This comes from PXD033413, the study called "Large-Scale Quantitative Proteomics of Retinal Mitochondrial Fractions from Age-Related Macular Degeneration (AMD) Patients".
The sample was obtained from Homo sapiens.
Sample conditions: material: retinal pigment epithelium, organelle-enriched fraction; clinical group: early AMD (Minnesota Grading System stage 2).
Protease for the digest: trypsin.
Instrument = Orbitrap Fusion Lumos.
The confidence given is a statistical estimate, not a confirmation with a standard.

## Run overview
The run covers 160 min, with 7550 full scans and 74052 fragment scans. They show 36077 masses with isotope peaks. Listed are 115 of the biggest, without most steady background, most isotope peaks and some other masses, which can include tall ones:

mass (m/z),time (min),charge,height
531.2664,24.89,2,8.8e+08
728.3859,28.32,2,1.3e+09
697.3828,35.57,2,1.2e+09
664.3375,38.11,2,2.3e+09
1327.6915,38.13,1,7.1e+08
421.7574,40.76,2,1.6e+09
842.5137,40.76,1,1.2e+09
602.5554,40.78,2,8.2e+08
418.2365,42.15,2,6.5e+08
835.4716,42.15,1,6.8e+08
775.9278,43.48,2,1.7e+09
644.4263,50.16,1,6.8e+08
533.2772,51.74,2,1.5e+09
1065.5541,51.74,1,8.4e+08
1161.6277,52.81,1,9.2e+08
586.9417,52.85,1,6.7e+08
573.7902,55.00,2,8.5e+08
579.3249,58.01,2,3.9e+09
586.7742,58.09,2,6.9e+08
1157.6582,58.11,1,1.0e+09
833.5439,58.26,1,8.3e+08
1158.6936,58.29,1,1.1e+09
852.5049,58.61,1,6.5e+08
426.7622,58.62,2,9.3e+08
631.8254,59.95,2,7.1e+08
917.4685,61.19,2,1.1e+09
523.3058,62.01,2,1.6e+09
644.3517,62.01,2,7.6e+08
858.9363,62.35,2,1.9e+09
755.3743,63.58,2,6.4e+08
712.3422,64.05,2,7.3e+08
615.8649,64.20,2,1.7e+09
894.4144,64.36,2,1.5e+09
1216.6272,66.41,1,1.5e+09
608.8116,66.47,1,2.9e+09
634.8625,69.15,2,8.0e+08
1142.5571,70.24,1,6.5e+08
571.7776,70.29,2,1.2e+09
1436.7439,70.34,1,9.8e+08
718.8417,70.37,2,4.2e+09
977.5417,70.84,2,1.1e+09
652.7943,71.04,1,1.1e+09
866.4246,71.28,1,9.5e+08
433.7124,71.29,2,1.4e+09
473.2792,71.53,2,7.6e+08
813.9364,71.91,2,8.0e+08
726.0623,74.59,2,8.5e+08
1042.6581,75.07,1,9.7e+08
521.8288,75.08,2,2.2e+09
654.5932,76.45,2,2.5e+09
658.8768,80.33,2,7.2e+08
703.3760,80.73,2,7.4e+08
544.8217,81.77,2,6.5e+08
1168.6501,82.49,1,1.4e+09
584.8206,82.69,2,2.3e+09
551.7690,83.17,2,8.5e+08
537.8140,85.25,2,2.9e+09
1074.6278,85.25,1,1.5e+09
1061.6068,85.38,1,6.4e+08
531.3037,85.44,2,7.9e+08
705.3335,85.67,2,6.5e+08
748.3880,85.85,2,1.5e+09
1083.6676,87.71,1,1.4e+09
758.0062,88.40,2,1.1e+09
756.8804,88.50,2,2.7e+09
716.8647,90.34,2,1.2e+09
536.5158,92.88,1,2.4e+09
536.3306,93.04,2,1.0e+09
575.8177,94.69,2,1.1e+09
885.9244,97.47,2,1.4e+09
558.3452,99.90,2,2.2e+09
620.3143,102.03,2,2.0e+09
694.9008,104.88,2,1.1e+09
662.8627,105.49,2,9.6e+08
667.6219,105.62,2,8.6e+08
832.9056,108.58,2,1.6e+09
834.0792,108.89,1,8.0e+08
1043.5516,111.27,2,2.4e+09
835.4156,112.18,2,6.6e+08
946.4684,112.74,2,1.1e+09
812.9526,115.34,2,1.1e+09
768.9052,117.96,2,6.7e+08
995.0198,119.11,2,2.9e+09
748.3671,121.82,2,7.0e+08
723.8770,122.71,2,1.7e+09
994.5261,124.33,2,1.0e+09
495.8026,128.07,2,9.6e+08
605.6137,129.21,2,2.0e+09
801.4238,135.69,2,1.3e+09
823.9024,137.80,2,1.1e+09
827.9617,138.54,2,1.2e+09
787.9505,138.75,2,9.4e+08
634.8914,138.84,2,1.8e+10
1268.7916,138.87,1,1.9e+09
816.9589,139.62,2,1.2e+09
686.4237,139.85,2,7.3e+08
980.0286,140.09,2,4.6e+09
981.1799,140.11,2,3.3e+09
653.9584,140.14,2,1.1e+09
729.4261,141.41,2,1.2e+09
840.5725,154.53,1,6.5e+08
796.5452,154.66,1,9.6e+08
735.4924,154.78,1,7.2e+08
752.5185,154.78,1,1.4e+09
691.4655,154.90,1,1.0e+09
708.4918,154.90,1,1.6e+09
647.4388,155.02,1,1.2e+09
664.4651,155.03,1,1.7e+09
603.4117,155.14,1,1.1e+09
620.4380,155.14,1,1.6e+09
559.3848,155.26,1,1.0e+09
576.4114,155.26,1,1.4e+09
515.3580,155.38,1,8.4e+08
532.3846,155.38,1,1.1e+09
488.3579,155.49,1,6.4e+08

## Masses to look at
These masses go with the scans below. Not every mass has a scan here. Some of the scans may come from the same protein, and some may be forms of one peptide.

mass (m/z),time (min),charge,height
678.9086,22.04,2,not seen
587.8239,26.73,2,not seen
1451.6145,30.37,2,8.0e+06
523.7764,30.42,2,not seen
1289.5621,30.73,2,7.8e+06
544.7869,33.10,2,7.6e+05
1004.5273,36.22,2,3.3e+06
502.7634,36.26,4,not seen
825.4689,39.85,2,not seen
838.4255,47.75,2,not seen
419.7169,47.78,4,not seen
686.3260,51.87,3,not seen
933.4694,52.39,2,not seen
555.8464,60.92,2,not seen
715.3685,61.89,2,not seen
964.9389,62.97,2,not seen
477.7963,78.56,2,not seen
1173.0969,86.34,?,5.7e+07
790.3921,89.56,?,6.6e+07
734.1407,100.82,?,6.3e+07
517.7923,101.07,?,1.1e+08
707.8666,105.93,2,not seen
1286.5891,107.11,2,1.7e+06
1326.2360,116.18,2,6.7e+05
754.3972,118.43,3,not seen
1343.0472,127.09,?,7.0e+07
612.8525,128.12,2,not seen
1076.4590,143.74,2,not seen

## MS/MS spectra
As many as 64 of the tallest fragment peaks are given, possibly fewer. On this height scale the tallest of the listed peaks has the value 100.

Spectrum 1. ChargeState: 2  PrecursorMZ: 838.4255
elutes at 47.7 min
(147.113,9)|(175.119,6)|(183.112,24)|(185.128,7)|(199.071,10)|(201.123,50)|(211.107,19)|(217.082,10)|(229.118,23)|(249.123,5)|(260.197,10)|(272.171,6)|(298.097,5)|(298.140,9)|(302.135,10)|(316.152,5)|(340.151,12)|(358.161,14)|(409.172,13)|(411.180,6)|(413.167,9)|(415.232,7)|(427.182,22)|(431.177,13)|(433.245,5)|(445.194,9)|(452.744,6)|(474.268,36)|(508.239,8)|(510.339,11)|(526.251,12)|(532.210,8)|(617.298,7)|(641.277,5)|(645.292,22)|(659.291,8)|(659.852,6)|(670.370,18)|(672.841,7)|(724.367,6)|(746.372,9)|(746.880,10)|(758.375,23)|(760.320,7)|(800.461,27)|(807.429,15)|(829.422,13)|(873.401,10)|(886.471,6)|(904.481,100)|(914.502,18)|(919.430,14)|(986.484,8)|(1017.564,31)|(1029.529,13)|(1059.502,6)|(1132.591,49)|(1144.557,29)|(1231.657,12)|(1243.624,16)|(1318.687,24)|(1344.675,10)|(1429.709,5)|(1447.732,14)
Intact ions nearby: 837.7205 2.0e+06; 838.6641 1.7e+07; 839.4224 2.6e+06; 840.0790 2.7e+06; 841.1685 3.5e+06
Peptide call: EVESVDLPHC(cam)HLIK, probability 99%
Protein: Serum paraoxonase/arylesterase 2 (PON2, Q15165)
Fragment annotation: y7 904.481 | a2 201.123 | y9 1132.591 | y8 1017.564 | y11 1318.687 | internal PHC(cam)HLI 758.375 | b2 229.118 | b4-18 427.182 | internal PHC(cam)HL 645.292 | b2-18 211.107 | y5 670.370 | y6 807.429 | b3 358.161 | y12 1447.732 | internal ESVD 431.177 | p-18^2+ 829.422 | b5-18 526.251 | b3-18 340.151 | y10 1231.657 | y4 510.339 | y2 260.197 | internal ES 217.082 | internal SVD 302.135 | internal ES-18 199.071 | b4 445.194 | internal VES-18 298.140 | y1 147.113 | b6 659.291 | internal PHC(cam)H 532.210 | y12^2+ 724.367 | y11^2+ 659.852 | y7^2+ 452.744 | internal C(cam)HL 411.180 | b6-18 641.277 | internal HC(cam) 298.097 | internal VES 316.152

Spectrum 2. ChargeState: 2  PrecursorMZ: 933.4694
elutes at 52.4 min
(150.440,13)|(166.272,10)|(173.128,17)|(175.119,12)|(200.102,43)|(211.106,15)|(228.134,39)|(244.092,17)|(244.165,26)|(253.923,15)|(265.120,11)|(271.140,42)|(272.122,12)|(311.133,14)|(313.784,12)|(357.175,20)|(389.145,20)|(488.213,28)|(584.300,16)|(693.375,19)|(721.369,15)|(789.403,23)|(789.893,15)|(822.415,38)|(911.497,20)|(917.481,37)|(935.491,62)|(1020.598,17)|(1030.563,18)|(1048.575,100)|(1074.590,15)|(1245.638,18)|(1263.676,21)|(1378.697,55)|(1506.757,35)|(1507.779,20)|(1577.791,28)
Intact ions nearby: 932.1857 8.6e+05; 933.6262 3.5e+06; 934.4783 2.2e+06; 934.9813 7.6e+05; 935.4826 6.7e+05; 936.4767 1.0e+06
Peptide call: VQEQVHTLLSQDQAQAA, probability 99%
Protein: Cytoskeleton-associated protein 4 (CKAP4, Q07065)
Fragment annotation: b9 1048.575 | b8 935.491 | b12 1378.697 | internal QA 200.102 | y3-18 271.140 | b2 228.134 | b7 822.415 | b8-18 917.481 | b13 1506.757 | b14 1577.791 | b14^2+ 789.403 | b11 1263.676 | b3 357.175 | b11-18 1245.638 | b9-18 1030.563 | internal QD 244.092 | b5 584.300 | b2-17 211.106 | b6 721.369 | y3-17 272.122

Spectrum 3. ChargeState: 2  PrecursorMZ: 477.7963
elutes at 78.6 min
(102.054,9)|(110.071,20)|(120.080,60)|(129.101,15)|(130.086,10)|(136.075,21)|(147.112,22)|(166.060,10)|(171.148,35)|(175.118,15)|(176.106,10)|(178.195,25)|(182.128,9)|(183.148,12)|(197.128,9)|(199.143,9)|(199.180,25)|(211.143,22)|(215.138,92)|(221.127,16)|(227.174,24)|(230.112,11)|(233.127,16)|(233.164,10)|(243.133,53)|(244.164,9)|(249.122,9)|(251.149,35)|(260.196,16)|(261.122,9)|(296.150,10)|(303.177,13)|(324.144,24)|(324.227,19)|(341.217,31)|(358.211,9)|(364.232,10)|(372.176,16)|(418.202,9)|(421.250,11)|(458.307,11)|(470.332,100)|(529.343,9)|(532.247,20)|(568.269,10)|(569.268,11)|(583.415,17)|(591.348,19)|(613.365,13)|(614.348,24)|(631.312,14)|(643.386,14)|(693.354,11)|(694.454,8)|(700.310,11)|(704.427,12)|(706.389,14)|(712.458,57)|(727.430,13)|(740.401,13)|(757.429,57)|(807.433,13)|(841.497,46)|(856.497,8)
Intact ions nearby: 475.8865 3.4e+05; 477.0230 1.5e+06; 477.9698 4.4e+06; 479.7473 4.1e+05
Peptide call: LEEIPLIK, probability 99%
Protein: Eukaryotic translation initiation factor 3 subunit A (EIF3A, Q14152)
Fragment annotation: y4 470.332 | a2 215.138 | y6 712.458 | b2 243.133 | y7 841.497 | y1 147.112 | internal IPL 324.227 | y5 583.415 | y2 260.196 | b3 372.176 | y1-18 129.101 | y7^2+ 421.250 | y1-17 130.086 | immonium E 102.054 | y6-18 694.454

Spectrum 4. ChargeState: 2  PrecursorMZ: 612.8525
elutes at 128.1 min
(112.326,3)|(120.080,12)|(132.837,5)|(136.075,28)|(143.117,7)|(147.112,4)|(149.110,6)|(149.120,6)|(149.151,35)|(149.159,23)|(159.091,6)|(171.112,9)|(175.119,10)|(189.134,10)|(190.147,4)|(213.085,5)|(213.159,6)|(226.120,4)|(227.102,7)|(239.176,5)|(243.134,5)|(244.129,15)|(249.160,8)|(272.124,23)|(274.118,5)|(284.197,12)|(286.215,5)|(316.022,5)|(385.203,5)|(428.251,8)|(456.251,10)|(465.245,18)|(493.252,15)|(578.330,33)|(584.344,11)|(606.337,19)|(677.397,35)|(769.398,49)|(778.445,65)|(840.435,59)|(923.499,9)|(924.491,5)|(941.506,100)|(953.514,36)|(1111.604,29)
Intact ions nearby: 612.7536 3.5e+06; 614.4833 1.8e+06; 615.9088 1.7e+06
Peptide call: LGIYTVLFE(me)R, probability 65% or LGIYTVLFER(me), probability 20%
Positional isomers that this scan does not fully resolve.
Protein: Mitochondrial 2-oxoglutarate/malate carrier protein (SLC25A11, Q02978)
Fragment annotation, taking the likeliest candidate: y7 941.506 | y6 778.445 | y5 677.397 | y4 578.330 | y9 1111.604 | immonium Y 136.075 | y3 465.245 | b3 284.197 | immonium F 120.080 | y1 175.119 | y7-18 923.499 | b2 171.112 | a2 143.117 | internal VL 213.159

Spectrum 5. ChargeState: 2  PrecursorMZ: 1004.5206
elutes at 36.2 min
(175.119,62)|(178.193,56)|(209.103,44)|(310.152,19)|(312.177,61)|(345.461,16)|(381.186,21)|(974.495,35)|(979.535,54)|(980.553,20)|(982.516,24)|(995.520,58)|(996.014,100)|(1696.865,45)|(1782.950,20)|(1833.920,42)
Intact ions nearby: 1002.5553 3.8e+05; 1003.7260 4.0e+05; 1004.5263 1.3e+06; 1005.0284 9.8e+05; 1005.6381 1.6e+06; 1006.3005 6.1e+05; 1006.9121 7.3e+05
Peptide call: AHTALSEYRPILSQEHR, probability 90%
Protein: G-protein coupled receptor 157 (GPR157, Q5UAW9)
Fragment annotation: p-17^2+ 996.014 | y1 175.119 | y2 312.177 | p-18^2+ 995.520 | y8 979.535 | b15 1696.865 | b2 209.103 | b16 1833.920 | b4 381.186 | b3 310.152

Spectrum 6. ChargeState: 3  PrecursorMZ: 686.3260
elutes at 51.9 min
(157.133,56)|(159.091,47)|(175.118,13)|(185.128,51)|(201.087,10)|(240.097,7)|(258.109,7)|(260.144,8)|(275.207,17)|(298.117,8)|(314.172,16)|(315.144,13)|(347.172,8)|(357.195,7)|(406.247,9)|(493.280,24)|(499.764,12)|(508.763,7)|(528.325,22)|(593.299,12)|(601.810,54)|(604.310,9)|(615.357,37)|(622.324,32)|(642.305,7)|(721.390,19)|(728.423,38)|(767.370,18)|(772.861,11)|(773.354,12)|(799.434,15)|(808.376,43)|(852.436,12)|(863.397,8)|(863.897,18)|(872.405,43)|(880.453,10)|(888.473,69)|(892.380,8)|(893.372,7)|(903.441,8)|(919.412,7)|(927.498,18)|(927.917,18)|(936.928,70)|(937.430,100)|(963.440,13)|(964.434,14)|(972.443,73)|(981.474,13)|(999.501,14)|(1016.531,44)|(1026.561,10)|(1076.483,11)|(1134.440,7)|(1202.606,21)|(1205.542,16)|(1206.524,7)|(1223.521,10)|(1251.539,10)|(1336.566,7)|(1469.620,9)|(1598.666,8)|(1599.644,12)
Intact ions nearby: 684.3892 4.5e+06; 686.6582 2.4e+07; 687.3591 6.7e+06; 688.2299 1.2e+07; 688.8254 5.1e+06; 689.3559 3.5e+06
Peptide call: LAEQAERYDEMVESMKK, probability 99%
Protein: 14-3-3 protein epsilon (YWHAE, P62258)
Fragment annotation: y15^2+ isotope 937.430 | y16^2+ 972.443 | y15^2+ 936.928 | a2 157.133 | b2 185.128 | y13^2+ 808.376 | y14^2+ 872.405 | y5 622.324 | y4 493.280 | y6 721.390 | y14-17^2+ 863.897 | y15-18^2+ 927.917 | y2 275.207 | b10 1205.542 | b3 314.172 | y8 981.474 | y16-18^2+ 963.440 | y7 852.436 | y12^2+ 772.861 | internal AE 201.087 | y5-18 604.310 | y3 406.247 | internal MK 260.144 | internal SMK 347.172 | y14-18^2+ 863.397 | b11 1336.566 | internal EQ 258.109 | internal EQ-18 240.097 | b6 642.305
Likely co-fragmented peptide: GIWQC(cam)LSPQKR, 2+, precursor 686.86. Ions: y1 175.118 | b3 357.195 | y4 528.325 | y5 615.357 | y7 888.473 | y8 1016.531 | y9 1202.606

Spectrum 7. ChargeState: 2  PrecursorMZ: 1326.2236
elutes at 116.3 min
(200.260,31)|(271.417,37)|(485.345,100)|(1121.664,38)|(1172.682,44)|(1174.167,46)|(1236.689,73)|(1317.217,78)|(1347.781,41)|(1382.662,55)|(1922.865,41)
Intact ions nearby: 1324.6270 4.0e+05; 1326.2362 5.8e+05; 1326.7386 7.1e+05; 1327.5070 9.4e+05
Peptide call: RPNVVLLLTDDQDEVLGGMTPLKK, probability 60% or something else, probability 40%
Protein: N-acetylglucosamine-6-sulfatase (GNS, P15586), if the peptide is right
Fragment annotation: y4 485.345 | p-18^2+ 1317.217 | b11 1236.689 | y11 1172.682 | b10 1121.664

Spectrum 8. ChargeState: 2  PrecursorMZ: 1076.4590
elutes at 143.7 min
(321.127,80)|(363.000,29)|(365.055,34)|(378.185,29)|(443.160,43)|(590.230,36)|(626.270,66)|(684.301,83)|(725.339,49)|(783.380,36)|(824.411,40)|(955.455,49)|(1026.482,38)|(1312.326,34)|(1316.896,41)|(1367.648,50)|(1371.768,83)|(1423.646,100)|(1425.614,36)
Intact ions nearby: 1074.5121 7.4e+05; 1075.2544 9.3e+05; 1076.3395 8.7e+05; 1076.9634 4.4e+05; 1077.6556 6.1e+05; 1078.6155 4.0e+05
Peptide call: (ac)-MFFTC(cam)GPNEAMVVSGFC(cam)R, probability 90%
Protein: Flotillin-1 (FLOT1, O75955)
Fragment annotation: y13 1423.646 | b2 321.127 | y5 626.270 | y6 725.339 | y8 955.455 | y7 824.411 | y9 1026.482

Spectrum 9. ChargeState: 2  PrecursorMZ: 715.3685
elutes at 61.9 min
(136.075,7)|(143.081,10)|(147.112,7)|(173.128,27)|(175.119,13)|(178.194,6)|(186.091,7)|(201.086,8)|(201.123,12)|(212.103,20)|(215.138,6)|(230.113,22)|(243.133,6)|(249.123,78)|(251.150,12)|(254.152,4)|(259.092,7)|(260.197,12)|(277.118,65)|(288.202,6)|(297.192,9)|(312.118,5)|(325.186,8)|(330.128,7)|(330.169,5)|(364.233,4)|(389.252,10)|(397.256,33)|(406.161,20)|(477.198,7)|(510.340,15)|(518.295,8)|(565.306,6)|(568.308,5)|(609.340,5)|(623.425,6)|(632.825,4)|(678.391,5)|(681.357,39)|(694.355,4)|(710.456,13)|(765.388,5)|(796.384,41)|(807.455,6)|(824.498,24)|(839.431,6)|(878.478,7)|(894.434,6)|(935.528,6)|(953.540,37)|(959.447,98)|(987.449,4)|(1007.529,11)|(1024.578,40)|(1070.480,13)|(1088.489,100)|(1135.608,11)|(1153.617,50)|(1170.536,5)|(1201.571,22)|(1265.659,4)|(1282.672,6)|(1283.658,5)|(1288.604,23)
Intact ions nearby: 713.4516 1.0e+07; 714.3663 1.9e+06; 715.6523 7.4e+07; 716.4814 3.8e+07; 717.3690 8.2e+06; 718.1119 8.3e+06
Peptide call: FEEAENSLLHLK, probability 99%
Protein: Serum paraoxonase/arylesterase 2 (PON2, Q15165)
Fragment annotation: a2 249.123 | b2 277.118 | y10 1153.617 | y9 1024.578 | y8 953.540 | y3 397.256 | internal SL-28 173.128 | y7 824.498 | b3 406.161 | y4 510.340 | y6 710.456 | y2 260.197 | internal SL 201.123 | internal LH 251.150 | y10-18 1135.608 | internal EA 201.086 | internal EEA 330.128 | internal EE 259.092 | y1 147.112 | b4 477.198 | y5 623.425 | y11 1282.672 | y8-18 935.528 | internal EEA-18 312.118 | b10 1170.536 | y10-18^2+ 568.308 | y11-18^2+ 632.825 | internal LLH 364.233
Likely co-fragmented peptide: AASLEYDYETIR, 2+, precursor 715.84. Ions: b2 143.081 | y1 175.119 | b3 230.113 | y2 288.202 | y3 389.252 | y4 518.295 | y5 681.357 | y6 796.384 | y7 959.447 | y8 1088.489 | y9 1201.571 | y10 1288.604

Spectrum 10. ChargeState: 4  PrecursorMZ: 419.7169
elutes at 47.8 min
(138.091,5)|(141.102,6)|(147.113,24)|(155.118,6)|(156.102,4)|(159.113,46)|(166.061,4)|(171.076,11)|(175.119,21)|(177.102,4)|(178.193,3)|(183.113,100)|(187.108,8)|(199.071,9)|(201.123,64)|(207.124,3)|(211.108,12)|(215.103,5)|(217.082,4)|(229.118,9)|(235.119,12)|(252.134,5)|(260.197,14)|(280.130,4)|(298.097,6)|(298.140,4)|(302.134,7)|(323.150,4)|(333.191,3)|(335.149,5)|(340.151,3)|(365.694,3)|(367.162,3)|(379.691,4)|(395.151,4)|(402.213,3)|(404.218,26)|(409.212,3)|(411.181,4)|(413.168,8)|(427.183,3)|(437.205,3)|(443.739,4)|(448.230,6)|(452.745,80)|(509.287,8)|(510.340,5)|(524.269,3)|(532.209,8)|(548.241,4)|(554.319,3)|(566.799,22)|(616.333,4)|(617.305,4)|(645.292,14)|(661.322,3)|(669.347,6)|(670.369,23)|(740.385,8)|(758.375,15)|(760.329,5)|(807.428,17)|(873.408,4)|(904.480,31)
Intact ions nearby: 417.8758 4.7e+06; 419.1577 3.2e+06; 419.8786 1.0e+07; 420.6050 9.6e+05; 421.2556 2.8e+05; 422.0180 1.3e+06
Same neutral mass as scan 1, in a different charge state and at about the same time. The peaks in common include scan 1's b2, y1, y2, y4, y5, y6, y7 and y7^2+.
Peptide call: EVESVDLPHC(cam)HLIK, probability 99%
Protein: Serum paraoxonase/arylesterase 2 (PON2, Q15165)
Fragment annotation: y7^2+ 452.745 | a2 201.123 | internal SV-28 159.113 | y7 904.480 | y6^2+ 404.218 | y1 147.113 | y5 670.369 | y9^2+ 566.799 | y6 807.428 | internal PHC(cam)HLI 758.375 | internal PHC(cam)HL 645.292 | y2 260.197 | b2-18 211.108 | internal PH 235.119 | internal ES-18 199.071 | b2 229.118 | y8^2+ 509.287 | internal SV 187.108 | internal PHC(cam)H 532.209 | internal SVD 302.134 | internal HC(cam) 298.097 | y4 510.340 | internal VD 215.103 | internal HC(cam)HL 548.241 | internal ES 217.082 | y10^2+ 616.333 | internal C(cam)HL 411.181 | internal PHC(cam) 395.151 | internal PH-28 207.124 | b3-18 340.151 | b4-18 427.183

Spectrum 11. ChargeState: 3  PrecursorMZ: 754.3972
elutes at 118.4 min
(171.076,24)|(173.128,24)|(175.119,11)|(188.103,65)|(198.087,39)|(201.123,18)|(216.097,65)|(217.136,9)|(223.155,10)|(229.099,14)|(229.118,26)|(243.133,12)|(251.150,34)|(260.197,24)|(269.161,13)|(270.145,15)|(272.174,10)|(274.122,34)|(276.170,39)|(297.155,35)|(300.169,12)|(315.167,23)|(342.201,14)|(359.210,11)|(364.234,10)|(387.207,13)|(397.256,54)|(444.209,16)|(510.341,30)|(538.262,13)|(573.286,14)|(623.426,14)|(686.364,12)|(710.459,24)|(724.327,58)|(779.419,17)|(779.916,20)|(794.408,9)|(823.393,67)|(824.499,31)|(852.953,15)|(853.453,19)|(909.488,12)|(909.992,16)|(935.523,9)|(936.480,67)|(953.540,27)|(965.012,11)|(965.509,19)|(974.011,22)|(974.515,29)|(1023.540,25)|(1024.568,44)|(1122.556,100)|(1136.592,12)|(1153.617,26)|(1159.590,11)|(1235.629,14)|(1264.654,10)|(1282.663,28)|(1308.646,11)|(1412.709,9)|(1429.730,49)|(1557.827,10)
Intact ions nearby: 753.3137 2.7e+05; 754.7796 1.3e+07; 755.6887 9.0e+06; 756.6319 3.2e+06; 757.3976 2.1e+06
Relative to scan 9, this peptide measures about 831.45 Da heavier. The peaks in common include scan 9's y4, y5, y6, y7, y8, y9, y10 and y11. Moved by the same mass: that scan's b4 to 1308.646 (b11 here).
Peptide call: NTVEIFKFEEAENSLLHLK, probability 99%
Protein: Serum paraoxonase/arylesterase 2 (PON2, Q15165)
Fragment annotation: a2 188.103 | b2 216.097 | y3 397.256 | y12 1429.730 | y9 1024.568 | b2-18 198.087 | internal FK 276.170 | b3-18 297.155 | internal LH 251.150 | y7 824.499 | y4 510.341 | y16^2+ isotope 974.515 | y11 1282.663 | y8 953.540 | y10 1153.617 | internal VE 229.118 | y17^2+ 1023.540 | y6 710.459 | internal TV-28 173.128 | y2 260.197 | b3 315.167 | y16^2+ 974.011 | y13^2+ isotope 779.916 | y14^2+ isotope 853.453 | y16-17^2+ 965.509 | internal TV 201.123 | y13^2+ 779.419 | y15^2+ isotope 909.992 | b4 444.209 | y14^2+ 852.953 | internal VEI 342.201 | y5 623.426 | internal EI 243.133 | y15^2+ 909.488 | y10-17 1136.592 | y16-18^2+ 965.012 | b11 1308.646 | y13 1557.827 | internal LH-28 223.155 | y11-18 1264.654 | internal LLH 364.234 | y8-18 935.523 | y12-17 1412.709
Likely co-fragmented peptide: AAMIWIVGEYAER, 2+, precursor 754.88. Ions: y1 175.119 | b3 274.122 | b4 387.207 | y4 538.262 | b5 573.286 | b6 686.364 | y6 724.327 | y7 823.393 | y8 936.480 | y9 1122.556

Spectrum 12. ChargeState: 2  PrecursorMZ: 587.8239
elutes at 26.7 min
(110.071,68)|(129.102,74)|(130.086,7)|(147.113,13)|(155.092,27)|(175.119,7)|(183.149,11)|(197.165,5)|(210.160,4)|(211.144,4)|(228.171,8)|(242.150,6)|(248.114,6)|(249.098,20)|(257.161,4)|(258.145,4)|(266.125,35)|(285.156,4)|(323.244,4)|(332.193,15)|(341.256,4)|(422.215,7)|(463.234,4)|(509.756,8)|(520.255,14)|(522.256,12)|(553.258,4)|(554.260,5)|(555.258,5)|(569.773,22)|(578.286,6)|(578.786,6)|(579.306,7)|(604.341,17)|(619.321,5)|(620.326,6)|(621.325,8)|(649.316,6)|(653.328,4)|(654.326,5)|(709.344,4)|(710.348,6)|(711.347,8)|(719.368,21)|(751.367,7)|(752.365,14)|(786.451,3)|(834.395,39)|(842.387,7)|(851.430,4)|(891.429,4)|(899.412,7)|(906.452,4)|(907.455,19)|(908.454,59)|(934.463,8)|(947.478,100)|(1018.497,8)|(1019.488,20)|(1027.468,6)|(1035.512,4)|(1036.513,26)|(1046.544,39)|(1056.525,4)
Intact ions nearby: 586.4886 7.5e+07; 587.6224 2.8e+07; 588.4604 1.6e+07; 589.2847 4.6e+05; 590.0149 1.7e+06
Peptide call: KVIDDTNITR, probability 99%
Protein: Keratin, type I cytoskeletal 18 (KRT18, P05783) (or a close relative)
Fragment annotation: y8 947.478 | y7 834.395 | y9 1046.544 | y6 719.368 | y5 604.341 | b2 228.171 | y1 175.119 | p-17^2+ 579.306 | b2-18 210.160 | b2-17 211.144 | b3 341.256 | b3-18 323.244

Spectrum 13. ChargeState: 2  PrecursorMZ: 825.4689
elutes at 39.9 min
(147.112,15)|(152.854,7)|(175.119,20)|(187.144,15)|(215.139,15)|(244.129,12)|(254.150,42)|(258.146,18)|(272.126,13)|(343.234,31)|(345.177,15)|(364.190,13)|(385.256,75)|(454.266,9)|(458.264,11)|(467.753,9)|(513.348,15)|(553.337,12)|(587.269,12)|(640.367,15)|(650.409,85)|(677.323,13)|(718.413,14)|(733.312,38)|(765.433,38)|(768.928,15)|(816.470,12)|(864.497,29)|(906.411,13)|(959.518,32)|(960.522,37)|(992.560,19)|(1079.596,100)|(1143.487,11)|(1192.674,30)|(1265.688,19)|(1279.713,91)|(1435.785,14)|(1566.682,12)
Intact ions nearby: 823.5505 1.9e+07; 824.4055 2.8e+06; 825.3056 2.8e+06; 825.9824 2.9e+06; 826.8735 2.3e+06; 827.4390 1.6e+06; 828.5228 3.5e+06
Peptide call: LTGVSISQVN(deam)HKPLR, probability 99%
Protein: Flotillin-1 (FLOT1, O75955)
Fragment annotation: y9 1079.596 | y11 1279.713 | y5 650.409 | y3 385.256 | b3-18 254.150 | y6 765.433 | y10 1192.674 | y7 864.497 | y1 175.119 | b12 1265.688 | y8 992.560 | internal TGV 258.146 | y11^2+ 640.367 | a2 187.144 | y4 513.348 | b2 215.139 | y14^2+ 768.928 | internal TGVS 345.177 | y13 1435.785 | y13^2+ 718.413 | p-18^2+ 816.470 | b6-18 553.337 | internal GVS 244.129 | b5 458.264

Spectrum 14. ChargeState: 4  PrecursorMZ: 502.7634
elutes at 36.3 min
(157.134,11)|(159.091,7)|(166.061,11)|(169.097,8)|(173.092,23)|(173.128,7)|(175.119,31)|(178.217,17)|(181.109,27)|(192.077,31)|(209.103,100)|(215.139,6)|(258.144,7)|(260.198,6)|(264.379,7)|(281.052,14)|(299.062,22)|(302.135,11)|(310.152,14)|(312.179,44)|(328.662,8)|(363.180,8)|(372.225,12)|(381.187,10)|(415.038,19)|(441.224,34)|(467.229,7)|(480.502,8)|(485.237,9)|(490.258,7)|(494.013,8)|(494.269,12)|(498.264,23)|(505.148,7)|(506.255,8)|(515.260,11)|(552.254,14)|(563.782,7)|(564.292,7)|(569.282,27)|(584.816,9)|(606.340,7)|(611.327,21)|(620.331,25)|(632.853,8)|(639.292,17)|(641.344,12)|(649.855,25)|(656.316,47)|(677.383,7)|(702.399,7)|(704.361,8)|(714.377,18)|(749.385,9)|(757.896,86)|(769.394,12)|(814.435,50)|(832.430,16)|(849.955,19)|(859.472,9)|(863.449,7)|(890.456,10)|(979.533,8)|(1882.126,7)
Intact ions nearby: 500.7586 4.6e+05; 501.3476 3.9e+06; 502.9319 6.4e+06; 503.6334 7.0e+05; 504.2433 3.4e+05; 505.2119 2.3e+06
The same neutral mass as scan 5, at another charge and at about the same time. Shared peaks include scan 5's b2, b3, b4, y1, y2 and y8.
Peptide call: AHTALSEYRPILSQEHR, probability 99%
Protein: G-protein coupled receptor 157 (GPR157, Q5UAW9)
Fragment annotation: b2 209.103 | y12^2+ 757.896 | y13^2+ 814.435 | y5 656.316 | y2 312.179 | y3 441.224 | y1 175.119 | y4 569.282 | a2 181.109 | b11^2+ 620.331 | y10^2+ 649.855 | internal TA 173.092 | p-18^4+ 498.264 | b11-18^2+ 611.327 | y14^2+ 849.955 | y11^2+ 714.377 | y5-17 639.292 | y4-17 552.254 | b3 310.152 | b5 494.269 | y10-17^2+ 641.344 | y6 769.394 | b9^2+ 515.260 | b4 381.187 | y12-17^2+ 749.385 | b9-18^2+ 506.255 | b4-18 363.180 | y5^2+ 328.662 | y8 979.533 | b10^2+ 563.782

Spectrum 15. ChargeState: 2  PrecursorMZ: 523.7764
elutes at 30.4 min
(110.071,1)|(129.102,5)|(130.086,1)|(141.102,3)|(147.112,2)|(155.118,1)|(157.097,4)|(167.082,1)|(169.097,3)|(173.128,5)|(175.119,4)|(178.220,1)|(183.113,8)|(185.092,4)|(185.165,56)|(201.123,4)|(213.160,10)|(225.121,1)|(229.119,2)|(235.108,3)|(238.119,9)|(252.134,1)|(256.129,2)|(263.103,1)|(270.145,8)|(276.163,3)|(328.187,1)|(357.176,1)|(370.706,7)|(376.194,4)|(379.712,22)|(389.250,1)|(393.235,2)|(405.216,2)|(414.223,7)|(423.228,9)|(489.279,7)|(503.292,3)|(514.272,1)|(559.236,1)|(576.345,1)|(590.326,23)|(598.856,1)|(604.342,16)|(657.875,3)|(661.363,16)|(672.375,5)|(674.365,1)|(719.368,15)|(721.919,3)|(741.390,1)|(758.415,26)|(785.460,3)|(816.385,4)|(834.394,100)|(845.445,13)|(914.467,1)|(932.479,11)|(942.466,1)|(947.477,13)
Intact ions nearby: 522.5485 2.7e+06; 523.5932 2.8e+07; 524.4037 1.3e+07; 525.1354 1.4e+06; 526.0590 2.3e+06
Against scan 12, this peptide measures about 128.10 Da lighter. The peaks in common include scan 12's y1, y5, y6, y7 and y8. Moved by the same mass: that scan's b3 to 213.160 (b2 here).
Peptide call: VIDDTNITR, probability 99%
Protein: Keratin, type I cytoskeletal 18 (KRT18, P05783) (or a close relative)
Fragment annotation: y7 834.394 | a2 185.165 | y5 604.342 | y6 719.368 | y8 947.477 | b2 213.160 | y1 175.119 | y7-18 816.385 | y4 503.292 | y2 276.163 | internal ID 229.119 | y3 389.250 | b3 328.187
Likely co-fragmented peptide: LSSPATLNSR, 2+, precursor 523.28. Ions: b2 201.123 | y3 376.194 | y4 489.279 | y5 590.326 | y6 661.363 | y7 758.415 | y8 845.445 | y9 932.479

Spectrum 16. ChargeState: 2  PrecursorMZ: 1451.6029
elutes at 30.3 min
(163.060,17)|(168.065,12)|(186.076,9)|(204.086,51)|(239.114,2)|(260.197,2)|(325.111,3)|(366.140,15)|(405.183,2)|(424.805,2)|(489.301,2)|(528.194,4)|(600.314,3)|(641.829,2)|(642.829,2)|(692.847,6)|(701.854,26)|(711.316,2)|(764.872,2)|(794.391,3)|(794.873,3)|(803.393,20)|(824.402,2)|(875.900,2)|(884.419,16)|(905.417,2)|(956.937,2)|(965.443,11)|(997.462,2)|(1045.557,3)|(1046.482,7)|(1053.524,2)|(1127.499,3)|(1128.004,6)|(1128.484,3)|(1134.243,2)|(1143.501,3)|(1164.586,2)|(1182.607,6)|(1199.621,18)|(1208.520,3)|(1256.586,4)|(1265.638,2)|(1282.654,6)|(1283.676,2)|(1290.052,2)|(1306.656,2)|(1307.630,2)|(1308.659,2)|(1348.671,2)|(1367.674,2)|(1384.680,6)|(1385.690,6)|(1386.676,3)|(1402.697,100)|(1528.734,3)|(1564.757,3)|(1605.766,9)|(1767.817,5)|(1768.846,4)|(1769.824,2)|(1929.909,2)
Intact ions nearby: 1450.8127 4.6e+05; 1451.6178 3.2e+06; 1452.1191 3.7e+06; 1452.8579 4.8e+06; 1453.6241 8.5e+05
Peptide call: HTNMN(HexNAc2Hex8)LTQLK, probability 90%
Protein: Serum paraoxonase/arylesterase 2 (PON2, Q15165)
Fragment annotation: Y1 1402.697 | HexNAc oxonium 204.086 | Y1^2+ 701.854 | Y2^2+ 803.393 | Y0 1199.621 | Y3^2+ 884.419 | HexHexNAc oxonium 366.140 | HexNAc-2H2O oxonium 168.065 | Y4^2+ 965.443 | Y2 1605.766 | HexNAc-H2O oxonium 186.076 | Y5^2+ 1046.482 | Y3 1767.817 | Hex2HexNAc oxonium 528.194 | Y0^2+ 600.314 | b9 1053.524 | Y4 1929.909 | y4 489.301 | b2 239.114 | b6 711.316 | y2 260.197

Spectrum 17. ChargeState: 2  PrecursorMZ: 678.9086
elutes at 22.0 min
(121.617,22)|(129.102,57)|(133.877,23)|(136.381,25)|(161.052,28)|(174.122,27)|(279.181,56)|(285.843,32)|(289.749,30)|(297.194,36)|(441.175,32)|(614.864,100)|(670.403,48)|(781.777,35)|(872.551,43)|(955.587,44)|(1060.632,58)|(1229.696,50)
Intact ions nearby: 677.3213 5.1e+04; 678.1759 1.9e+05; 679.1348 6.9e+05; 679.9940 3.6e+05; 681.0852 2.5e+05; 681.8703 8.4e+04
Peptide call: KPAPPRPKPPSGK, probability 90%
Protein: Epidermal growth factor receptor substrate 15-like 1 (EPS15L1, Q9UBC2)
Fragment annotation: y12^2+ 614.864 | y10 1060.632 | y1-18 129.102 | b3-18 279.181 | p-17^2+ 670.403 | b8 872.551 | b3 297.194

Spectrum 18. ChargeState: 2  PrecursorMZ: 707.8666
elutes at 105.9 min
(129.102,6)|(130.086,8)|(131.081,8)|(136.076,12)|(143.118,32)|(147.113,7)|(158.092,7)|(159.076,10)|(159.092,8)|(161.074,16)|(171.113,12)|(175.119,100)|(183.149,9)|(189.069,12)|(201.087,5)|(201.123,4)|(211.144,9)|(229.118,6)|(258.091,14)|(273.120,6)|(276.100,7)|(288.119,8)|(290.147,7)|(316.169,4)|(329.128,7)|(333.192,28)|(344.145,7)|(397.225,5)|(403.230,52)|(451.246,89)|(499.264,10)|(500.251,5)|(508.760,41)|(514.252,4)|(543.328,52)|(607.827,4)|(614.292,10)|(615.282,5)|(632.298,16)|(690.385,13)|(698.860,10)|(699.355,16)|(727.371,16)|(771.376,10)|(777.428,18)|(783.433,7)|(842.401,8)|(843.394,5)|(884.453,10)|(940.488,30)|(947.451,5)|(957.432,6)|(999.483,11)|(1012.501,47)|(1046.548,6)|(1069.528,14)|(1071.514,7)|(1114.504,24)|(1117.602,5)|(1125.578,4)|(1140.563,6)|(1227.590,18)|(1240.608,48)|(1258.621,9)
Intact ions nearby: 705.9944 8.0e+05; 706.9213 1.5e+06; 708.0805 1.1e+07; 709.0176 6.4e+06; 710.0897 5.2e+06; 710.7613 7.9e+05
Peptide call: GLLDDLRNDLDR, probability 99%
Protein: Cytoskeleton-associated protein 4 (CKAP4, Q07065)
Fragment annotation: y1 175.119 | y7^2+ 451.246 | y3 403.230 | b11 1240.608 | b9 1012.501 | y8^2+ 508.760 | a2 143.118 | y9-17 1114.504 | y10-17 1227.590 | p-17^2+ 699.355 | y5 632.298 | b2 171.113 | y8-17 999.483 | y5-18 614.292 | y6-17 771.376 | y7-17 884.453 | p-18^2+ 698.860 | internal DLRN 499.264 | y1-17 158.092 | internal LDD 344.145 | y2 290.147 | b7 783.433 | y2-17 273.120 | internal LD 229.118 | y4-18 500.251 | y5-17 615.282 | internal LD-28 201.123 | b10 1125.578 | b5 514.252

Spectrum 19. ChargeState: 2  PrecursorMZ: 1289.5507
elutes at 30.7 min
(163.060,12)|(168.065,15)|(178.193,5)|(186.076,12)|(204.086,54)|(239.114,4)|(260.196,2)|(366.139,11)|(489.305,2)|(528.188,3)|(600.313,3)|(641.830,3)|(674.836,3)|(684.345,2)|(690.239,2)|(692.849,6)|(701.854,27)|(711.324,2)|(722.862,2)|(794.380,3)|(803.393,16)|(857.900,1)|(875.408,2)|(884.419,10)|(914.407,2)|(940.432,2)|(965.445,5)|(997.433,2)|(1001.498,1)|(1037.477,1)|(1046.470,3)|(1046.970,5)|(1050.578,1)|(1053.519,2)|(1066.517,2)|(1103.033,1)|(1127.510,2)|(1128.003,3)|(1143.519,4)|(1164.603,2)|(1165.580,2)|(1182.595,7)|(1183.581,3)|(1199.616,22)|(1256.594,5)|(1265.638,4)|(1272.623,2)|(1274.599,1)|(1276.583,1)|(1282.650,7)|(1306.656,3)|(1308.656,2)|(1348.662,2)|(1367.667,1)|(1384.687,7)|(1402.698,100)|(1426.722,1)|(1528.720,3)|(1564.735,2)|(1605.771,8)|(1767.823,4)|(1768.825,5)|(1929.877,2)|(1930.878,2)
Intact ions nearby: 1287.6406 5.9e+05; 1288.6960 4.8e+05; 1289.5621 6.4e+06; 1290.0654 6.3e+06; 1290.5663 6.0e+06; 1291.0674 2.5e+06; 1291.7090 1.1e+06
Peptide call: HTNMN(HexNAc2Hex6)LTQLK, probability 90%
Protein: Serum paraoxonase/arylesterase 2 (PON2, Q15165)
Fragment annotation: Y1 1402.698 | HexNAc oxonium 204.086 | Y1^2+ 701.854 | Y0 1199.616 | Y2^2+ 803.393 | HexNAc-2H2O oxonium 168.065 | HexNAc-H2O oxonium 186.076 | HexHexNAc oxonium 366.139 | Y3^2+ 884.419 | Y2 1605.771 | Y5^2+ isotope 1046.970 | Y3 isotope 1768.825 | Y4^2+ 965.445 | Y3 1767.823 | b2 239.114 | Y0^2+ 600.313 | Y5^2+ 1046.470 | Hex2HexNAc oxonium 528.188 | y2 260.196 | Y4 isotope 1930.878 | b9 1053.519 | b6 711.324 | y4 489.305 | b8 940.432 | Y4 1929.877

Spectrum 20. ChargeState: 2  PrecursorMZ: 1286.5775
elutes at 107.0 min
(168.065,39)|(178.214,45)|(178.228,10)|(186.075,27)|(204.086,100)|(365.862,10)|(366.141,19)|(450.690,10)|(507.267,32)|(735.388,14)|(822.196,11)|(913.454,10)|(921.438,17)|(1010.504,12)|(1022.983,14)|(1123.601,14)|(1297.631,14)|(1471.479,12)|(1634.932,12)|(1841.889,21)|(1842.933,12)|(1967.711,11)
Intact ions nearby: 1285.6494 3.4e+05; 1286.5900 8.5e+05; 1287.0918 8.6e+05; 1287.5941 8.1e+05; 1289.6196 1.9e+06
Peptide call: TPMTN(HexNAc2Hex2)SSIQFLDNAFR, probability 90%
Protein: N-acetylglucosamine-6-sulfatase (GNS, P15586)
Fragment annotation: HexNAc oxonium 204.086 | HexNAc-2H2O oxonium 168.065 | y4 507.267 | HexNAc-H2O oxonium 186.075 | Y0 1841.889 | HexHexNAc oxonium 366.141 | Y0^2+ 921.438 | y11 1297.631 | Y1^2+ 1022.983 | y9 1123.601 | y6 735.388 | y8 1010.504

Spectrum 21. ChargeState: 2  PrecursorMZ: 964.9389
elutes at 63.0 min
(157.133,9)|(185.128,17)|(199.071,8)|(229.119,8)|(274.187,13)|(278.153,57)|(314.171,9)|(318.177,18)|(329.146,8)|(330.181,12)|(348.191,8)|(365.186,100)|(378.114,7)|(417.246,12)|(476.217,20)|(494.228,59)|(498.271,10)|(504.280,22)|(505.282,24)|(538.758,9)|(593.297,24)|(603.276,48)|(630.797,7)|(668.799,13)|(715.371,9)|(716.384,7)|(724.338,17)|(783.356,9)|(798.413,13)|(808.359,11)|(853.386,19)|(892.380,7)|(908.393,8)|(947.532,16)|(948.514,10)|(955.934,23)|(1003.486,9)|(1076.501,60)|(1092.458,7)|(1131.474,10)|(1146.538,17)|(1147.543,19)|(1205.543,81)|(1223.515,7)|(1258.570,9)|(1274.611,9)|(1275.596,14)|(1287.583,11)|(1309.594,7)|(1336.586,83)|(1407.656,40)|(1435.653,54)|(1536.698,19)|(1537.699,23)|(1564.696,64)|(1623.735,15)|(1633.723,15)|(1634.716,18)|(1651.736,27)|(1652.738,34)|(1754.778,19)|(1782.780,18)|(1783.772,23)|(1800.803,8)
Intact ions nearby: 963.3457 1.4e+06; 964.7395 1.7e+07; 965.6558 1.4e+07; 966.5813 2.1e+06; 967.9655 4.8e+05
Relative to scan 6, this peptide measures about 128.09 Da lighter. The peaks in common include scan 6's b2, b3, b10 and b11. Moved by the same mass: scan 6's y3 to 278.153 (y2 here), y4 to 365.186 (y3 here), y5 to 494.228 (y4 here), y6 to 593.297 (y5 here), y7 to 724.338 (y6 here).
Peptide call: LAEQAERYDEMVESMK, probability 99%
Protein: 14-3-3 protein epsilon (YWHAE, P62258)
Fragment annotation: y3 365.186 | b11 1336.586 | b10 1205.543 | b13 1564.696 | b9 1076.501 | y4 494.228 | y2 278.153 | b12 1435.653 | b10^2+ 603.276 | a12 1407.656 | b14 isotope 1652.738 | b14 1651.736 | y5 593.297 | b15 isotope 1783.772 | p-18^2+ 955.934 | a13 isotope 1537.699 | y4-18 476.217 | a13 1536.698 | a15 1754.778 | y7 853.386 | b15 1782.780 | b14-17 1634.716 | b2 185.128 | y6 724.338 | a14 1623.735 | b14-18 1633.723 | b7 798.413 | b11^2+ 668.799 | y13^2+ 808.359 | y10 1287.583 | y9 1131.474 | b3 314.171 | a2 157.133 | b9^2+ 538.758 | internal AEQ 329.146 | internal VE 229.119 | y15^2+ 908.393

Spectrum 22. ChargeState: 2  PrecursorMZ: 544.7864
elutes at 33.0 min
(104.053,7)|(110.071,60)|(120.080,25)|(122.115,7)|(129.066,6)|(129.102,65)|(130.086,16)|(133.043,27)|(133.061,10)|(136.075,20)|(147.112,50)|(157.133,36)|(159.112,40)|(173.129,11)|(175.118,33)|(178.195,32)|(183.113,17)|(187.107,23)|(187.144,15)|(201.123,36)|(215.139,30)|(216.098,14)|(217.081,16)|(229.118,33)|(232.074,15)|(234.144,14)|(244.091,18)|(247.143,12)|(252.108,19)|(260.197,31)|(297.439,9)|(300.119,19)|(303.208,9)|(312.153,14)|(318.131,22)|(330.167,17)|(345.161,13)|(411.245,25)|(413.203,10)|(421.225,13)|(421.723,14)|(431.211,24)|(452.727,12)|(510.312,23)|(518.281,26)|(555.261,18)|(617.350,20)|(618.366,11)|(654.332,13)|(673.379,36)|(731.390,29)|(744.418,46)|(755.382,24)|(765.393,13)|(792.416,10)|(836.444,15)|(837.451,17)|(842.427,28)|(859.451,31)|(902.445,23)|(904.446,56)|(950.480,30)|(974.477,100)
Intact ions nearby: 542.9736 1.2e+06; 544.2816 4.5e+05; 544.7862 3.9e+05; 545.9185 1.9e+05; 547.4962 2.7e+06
Peptide call: ALC(cam)AYVVHR, probability 95%
Protein: EMILIN-3 (EMILIN3, Q9NT22)
Fragment annotation: immonium H 110.071 | y7 904.446 | y6 744.418 | y5 673.379 | a2 157.133 | y1 175.118 | immonium C(cam) 133.043 | y3 411.245 | y4 510.312 | immonium Y 136.075 | b3 345.161 | y7^2+ 452.727 | y4-17^2+ 247.143
Likely co-fragmented peptide: IDQNVEELK, 2+, precursor 544.28. Ions: y1 147.112 | b2 229.118 | y2 260.197 | y4 518.281 | y5 617.350 | y6 731.390 | y7 859.451 | y8 974.477

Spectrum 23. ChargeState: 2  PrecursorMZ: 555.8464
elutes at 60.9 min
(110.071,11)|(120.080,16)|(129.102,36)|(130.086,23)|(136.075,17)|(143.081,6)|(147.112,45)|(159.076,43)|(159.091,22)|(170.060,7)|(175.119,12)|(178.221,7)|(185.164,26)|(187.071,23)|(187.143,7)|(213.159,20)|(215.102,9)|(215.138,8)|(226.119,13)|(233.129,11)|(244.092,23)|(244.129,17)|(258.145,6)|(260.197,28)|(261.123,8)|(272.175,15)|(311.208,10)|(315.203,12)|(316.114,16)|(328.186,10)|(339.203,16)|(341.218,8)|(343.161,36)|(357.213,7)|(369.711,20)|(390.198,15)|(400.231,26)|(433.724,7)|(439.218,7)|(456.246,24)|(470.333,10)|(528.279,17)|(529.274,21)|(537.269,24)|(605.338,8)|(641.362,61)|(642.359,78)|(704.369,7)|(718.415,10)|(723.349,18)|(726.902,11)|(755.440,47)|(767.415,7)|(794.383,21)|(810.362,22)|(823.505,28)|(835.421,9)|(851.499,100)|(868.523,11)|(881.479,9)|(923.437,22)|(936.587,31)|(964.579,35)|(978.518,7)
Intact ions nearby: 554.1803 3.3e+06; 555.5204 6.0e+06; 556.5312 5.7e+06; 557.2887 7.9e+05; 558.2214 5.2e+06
Compared with scan 3, this peptide measures about 156.10 Da heavier. Shared peaks include that scan's y1, y2 and y4. Shifted by that mass: that scan's b3 to 528.279 (b4 here).
Peptide call: RLEEIPLIK, probability 95%
Protein: Eukaryotic translation initiation factor 3 subunit A (EIF3A, Q14152)
Fragment annotation: b7 851.499 | b5 641.362 | y1 147.112 | y1-18 129.102 | b8 964.579 | a8 936.587 | a7 823.505 | y2 260.197 | y1-17 130.086 | b6^2+ 369.711 | b4 528.279 | y4 470.333

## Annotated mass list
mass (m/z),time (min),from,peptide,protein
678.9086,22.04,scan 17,KPAPPRPKPPSGK,EPS15L1
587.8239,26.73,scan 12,KVIDDTNITR,KRT18 (or a close relative)
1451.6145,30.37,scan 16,HTNMN(HexNAc2Hex8)LTQLK,PON2
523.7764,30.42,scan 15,VIDDTNITR,KRT18 (or a close relative)
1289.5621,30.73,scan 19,HTNMN(HexNAc2Hex6)LTQLK,PON2
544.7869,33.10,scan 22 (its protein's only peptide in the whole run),ALC(cam)AYVVHR,EMILIN3 (rests on one peptide)
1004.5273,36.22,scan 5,AHTALSEYRPILSQEHR,GPR157
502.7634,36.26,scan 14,AHTALSEYRPILSQEHR,GPR157
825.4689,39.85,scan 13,LTGVSISQVN(deam)HKPLR,FLOT1
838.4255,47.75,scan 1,EVESVDLPHC(cam)HLIK,PON2
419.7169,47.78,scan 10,EVESVDLPHC(cam)HLIK,PON2
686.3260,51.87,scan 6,LAEQAERYDEMVESMKK,YWHAE
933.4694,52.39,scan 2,VQEQVHTLLSQDQAQAA,CKAP4
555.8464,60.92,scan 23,RLEEIPLIK,EIF3A
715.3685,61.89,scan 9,FEEAENSLLHLK,PON2
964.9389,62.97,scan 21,LAEQAERYDEMVESMK,YWHAE
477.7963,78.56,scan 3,LEEIPLIK,EIF3A
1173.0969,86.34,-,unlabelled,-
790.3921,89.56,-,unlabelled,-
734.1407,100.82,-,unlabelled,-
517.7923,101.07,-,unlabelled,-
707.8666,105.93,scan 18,GLLDDLRNDLDR,CKAP4
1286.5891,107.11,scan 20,TPMTN(HexNAc2Hex2)SSIQFLDNAFR,GNS
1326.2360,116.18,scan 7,RPNVVLLLTDDQDEVLGGMTPLKK (uncertain),"GNS, if the peptide is right"
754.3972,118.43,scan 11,NTVEIFKFEEAENSLLHLK,PON2
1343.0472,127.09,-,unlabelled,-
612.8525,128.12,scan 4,LGIYTVLFE(me)R (site uncertain),SLC25A11
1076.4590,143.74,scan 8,(ac)-MFFTC(cam)GPNEAMVVSGFC(cam)R,FLOT1

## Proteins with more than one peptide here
- Scans 1, 9, 10, 11, 16 and 19: 4 peptides of Serum paraoxonase/arylesterase 2 (PON2, Q15165). These scans cover residues 33-46, 138-156 and 250-259 of its 354 residues.
- Scans 2 and 18: 2 peptides of Cytoskeleton-associated protein 4 (CKAP4, Q07065). These scans cover residues 506-522 and 579-590 of its 602 residues.
- Scans 3 and 23: 2 peptides of Eukaryotic translation initiation factor 3 subunit A (EIF3A, Q14152). These scans cover residues 703-711 of its 1382 residues.
- Scans 6 and 21: 2 peptides of 14-3-3 protein epsilon (YWHAE, P62258). These scans cover residues 13-29 of its 255 residues.
- Scans 8 and 13: 2 peptides of Flotillin-1 (FLOT1, O75955). These scans cover residues 1-18 and 411-425 of its 427 residues.
- Scans 12 and 15: 2 peptides of Keratin, type I cytoskeletal 18 (KRT18, P05783). These scans cover residues 187-196 of its 430 residues.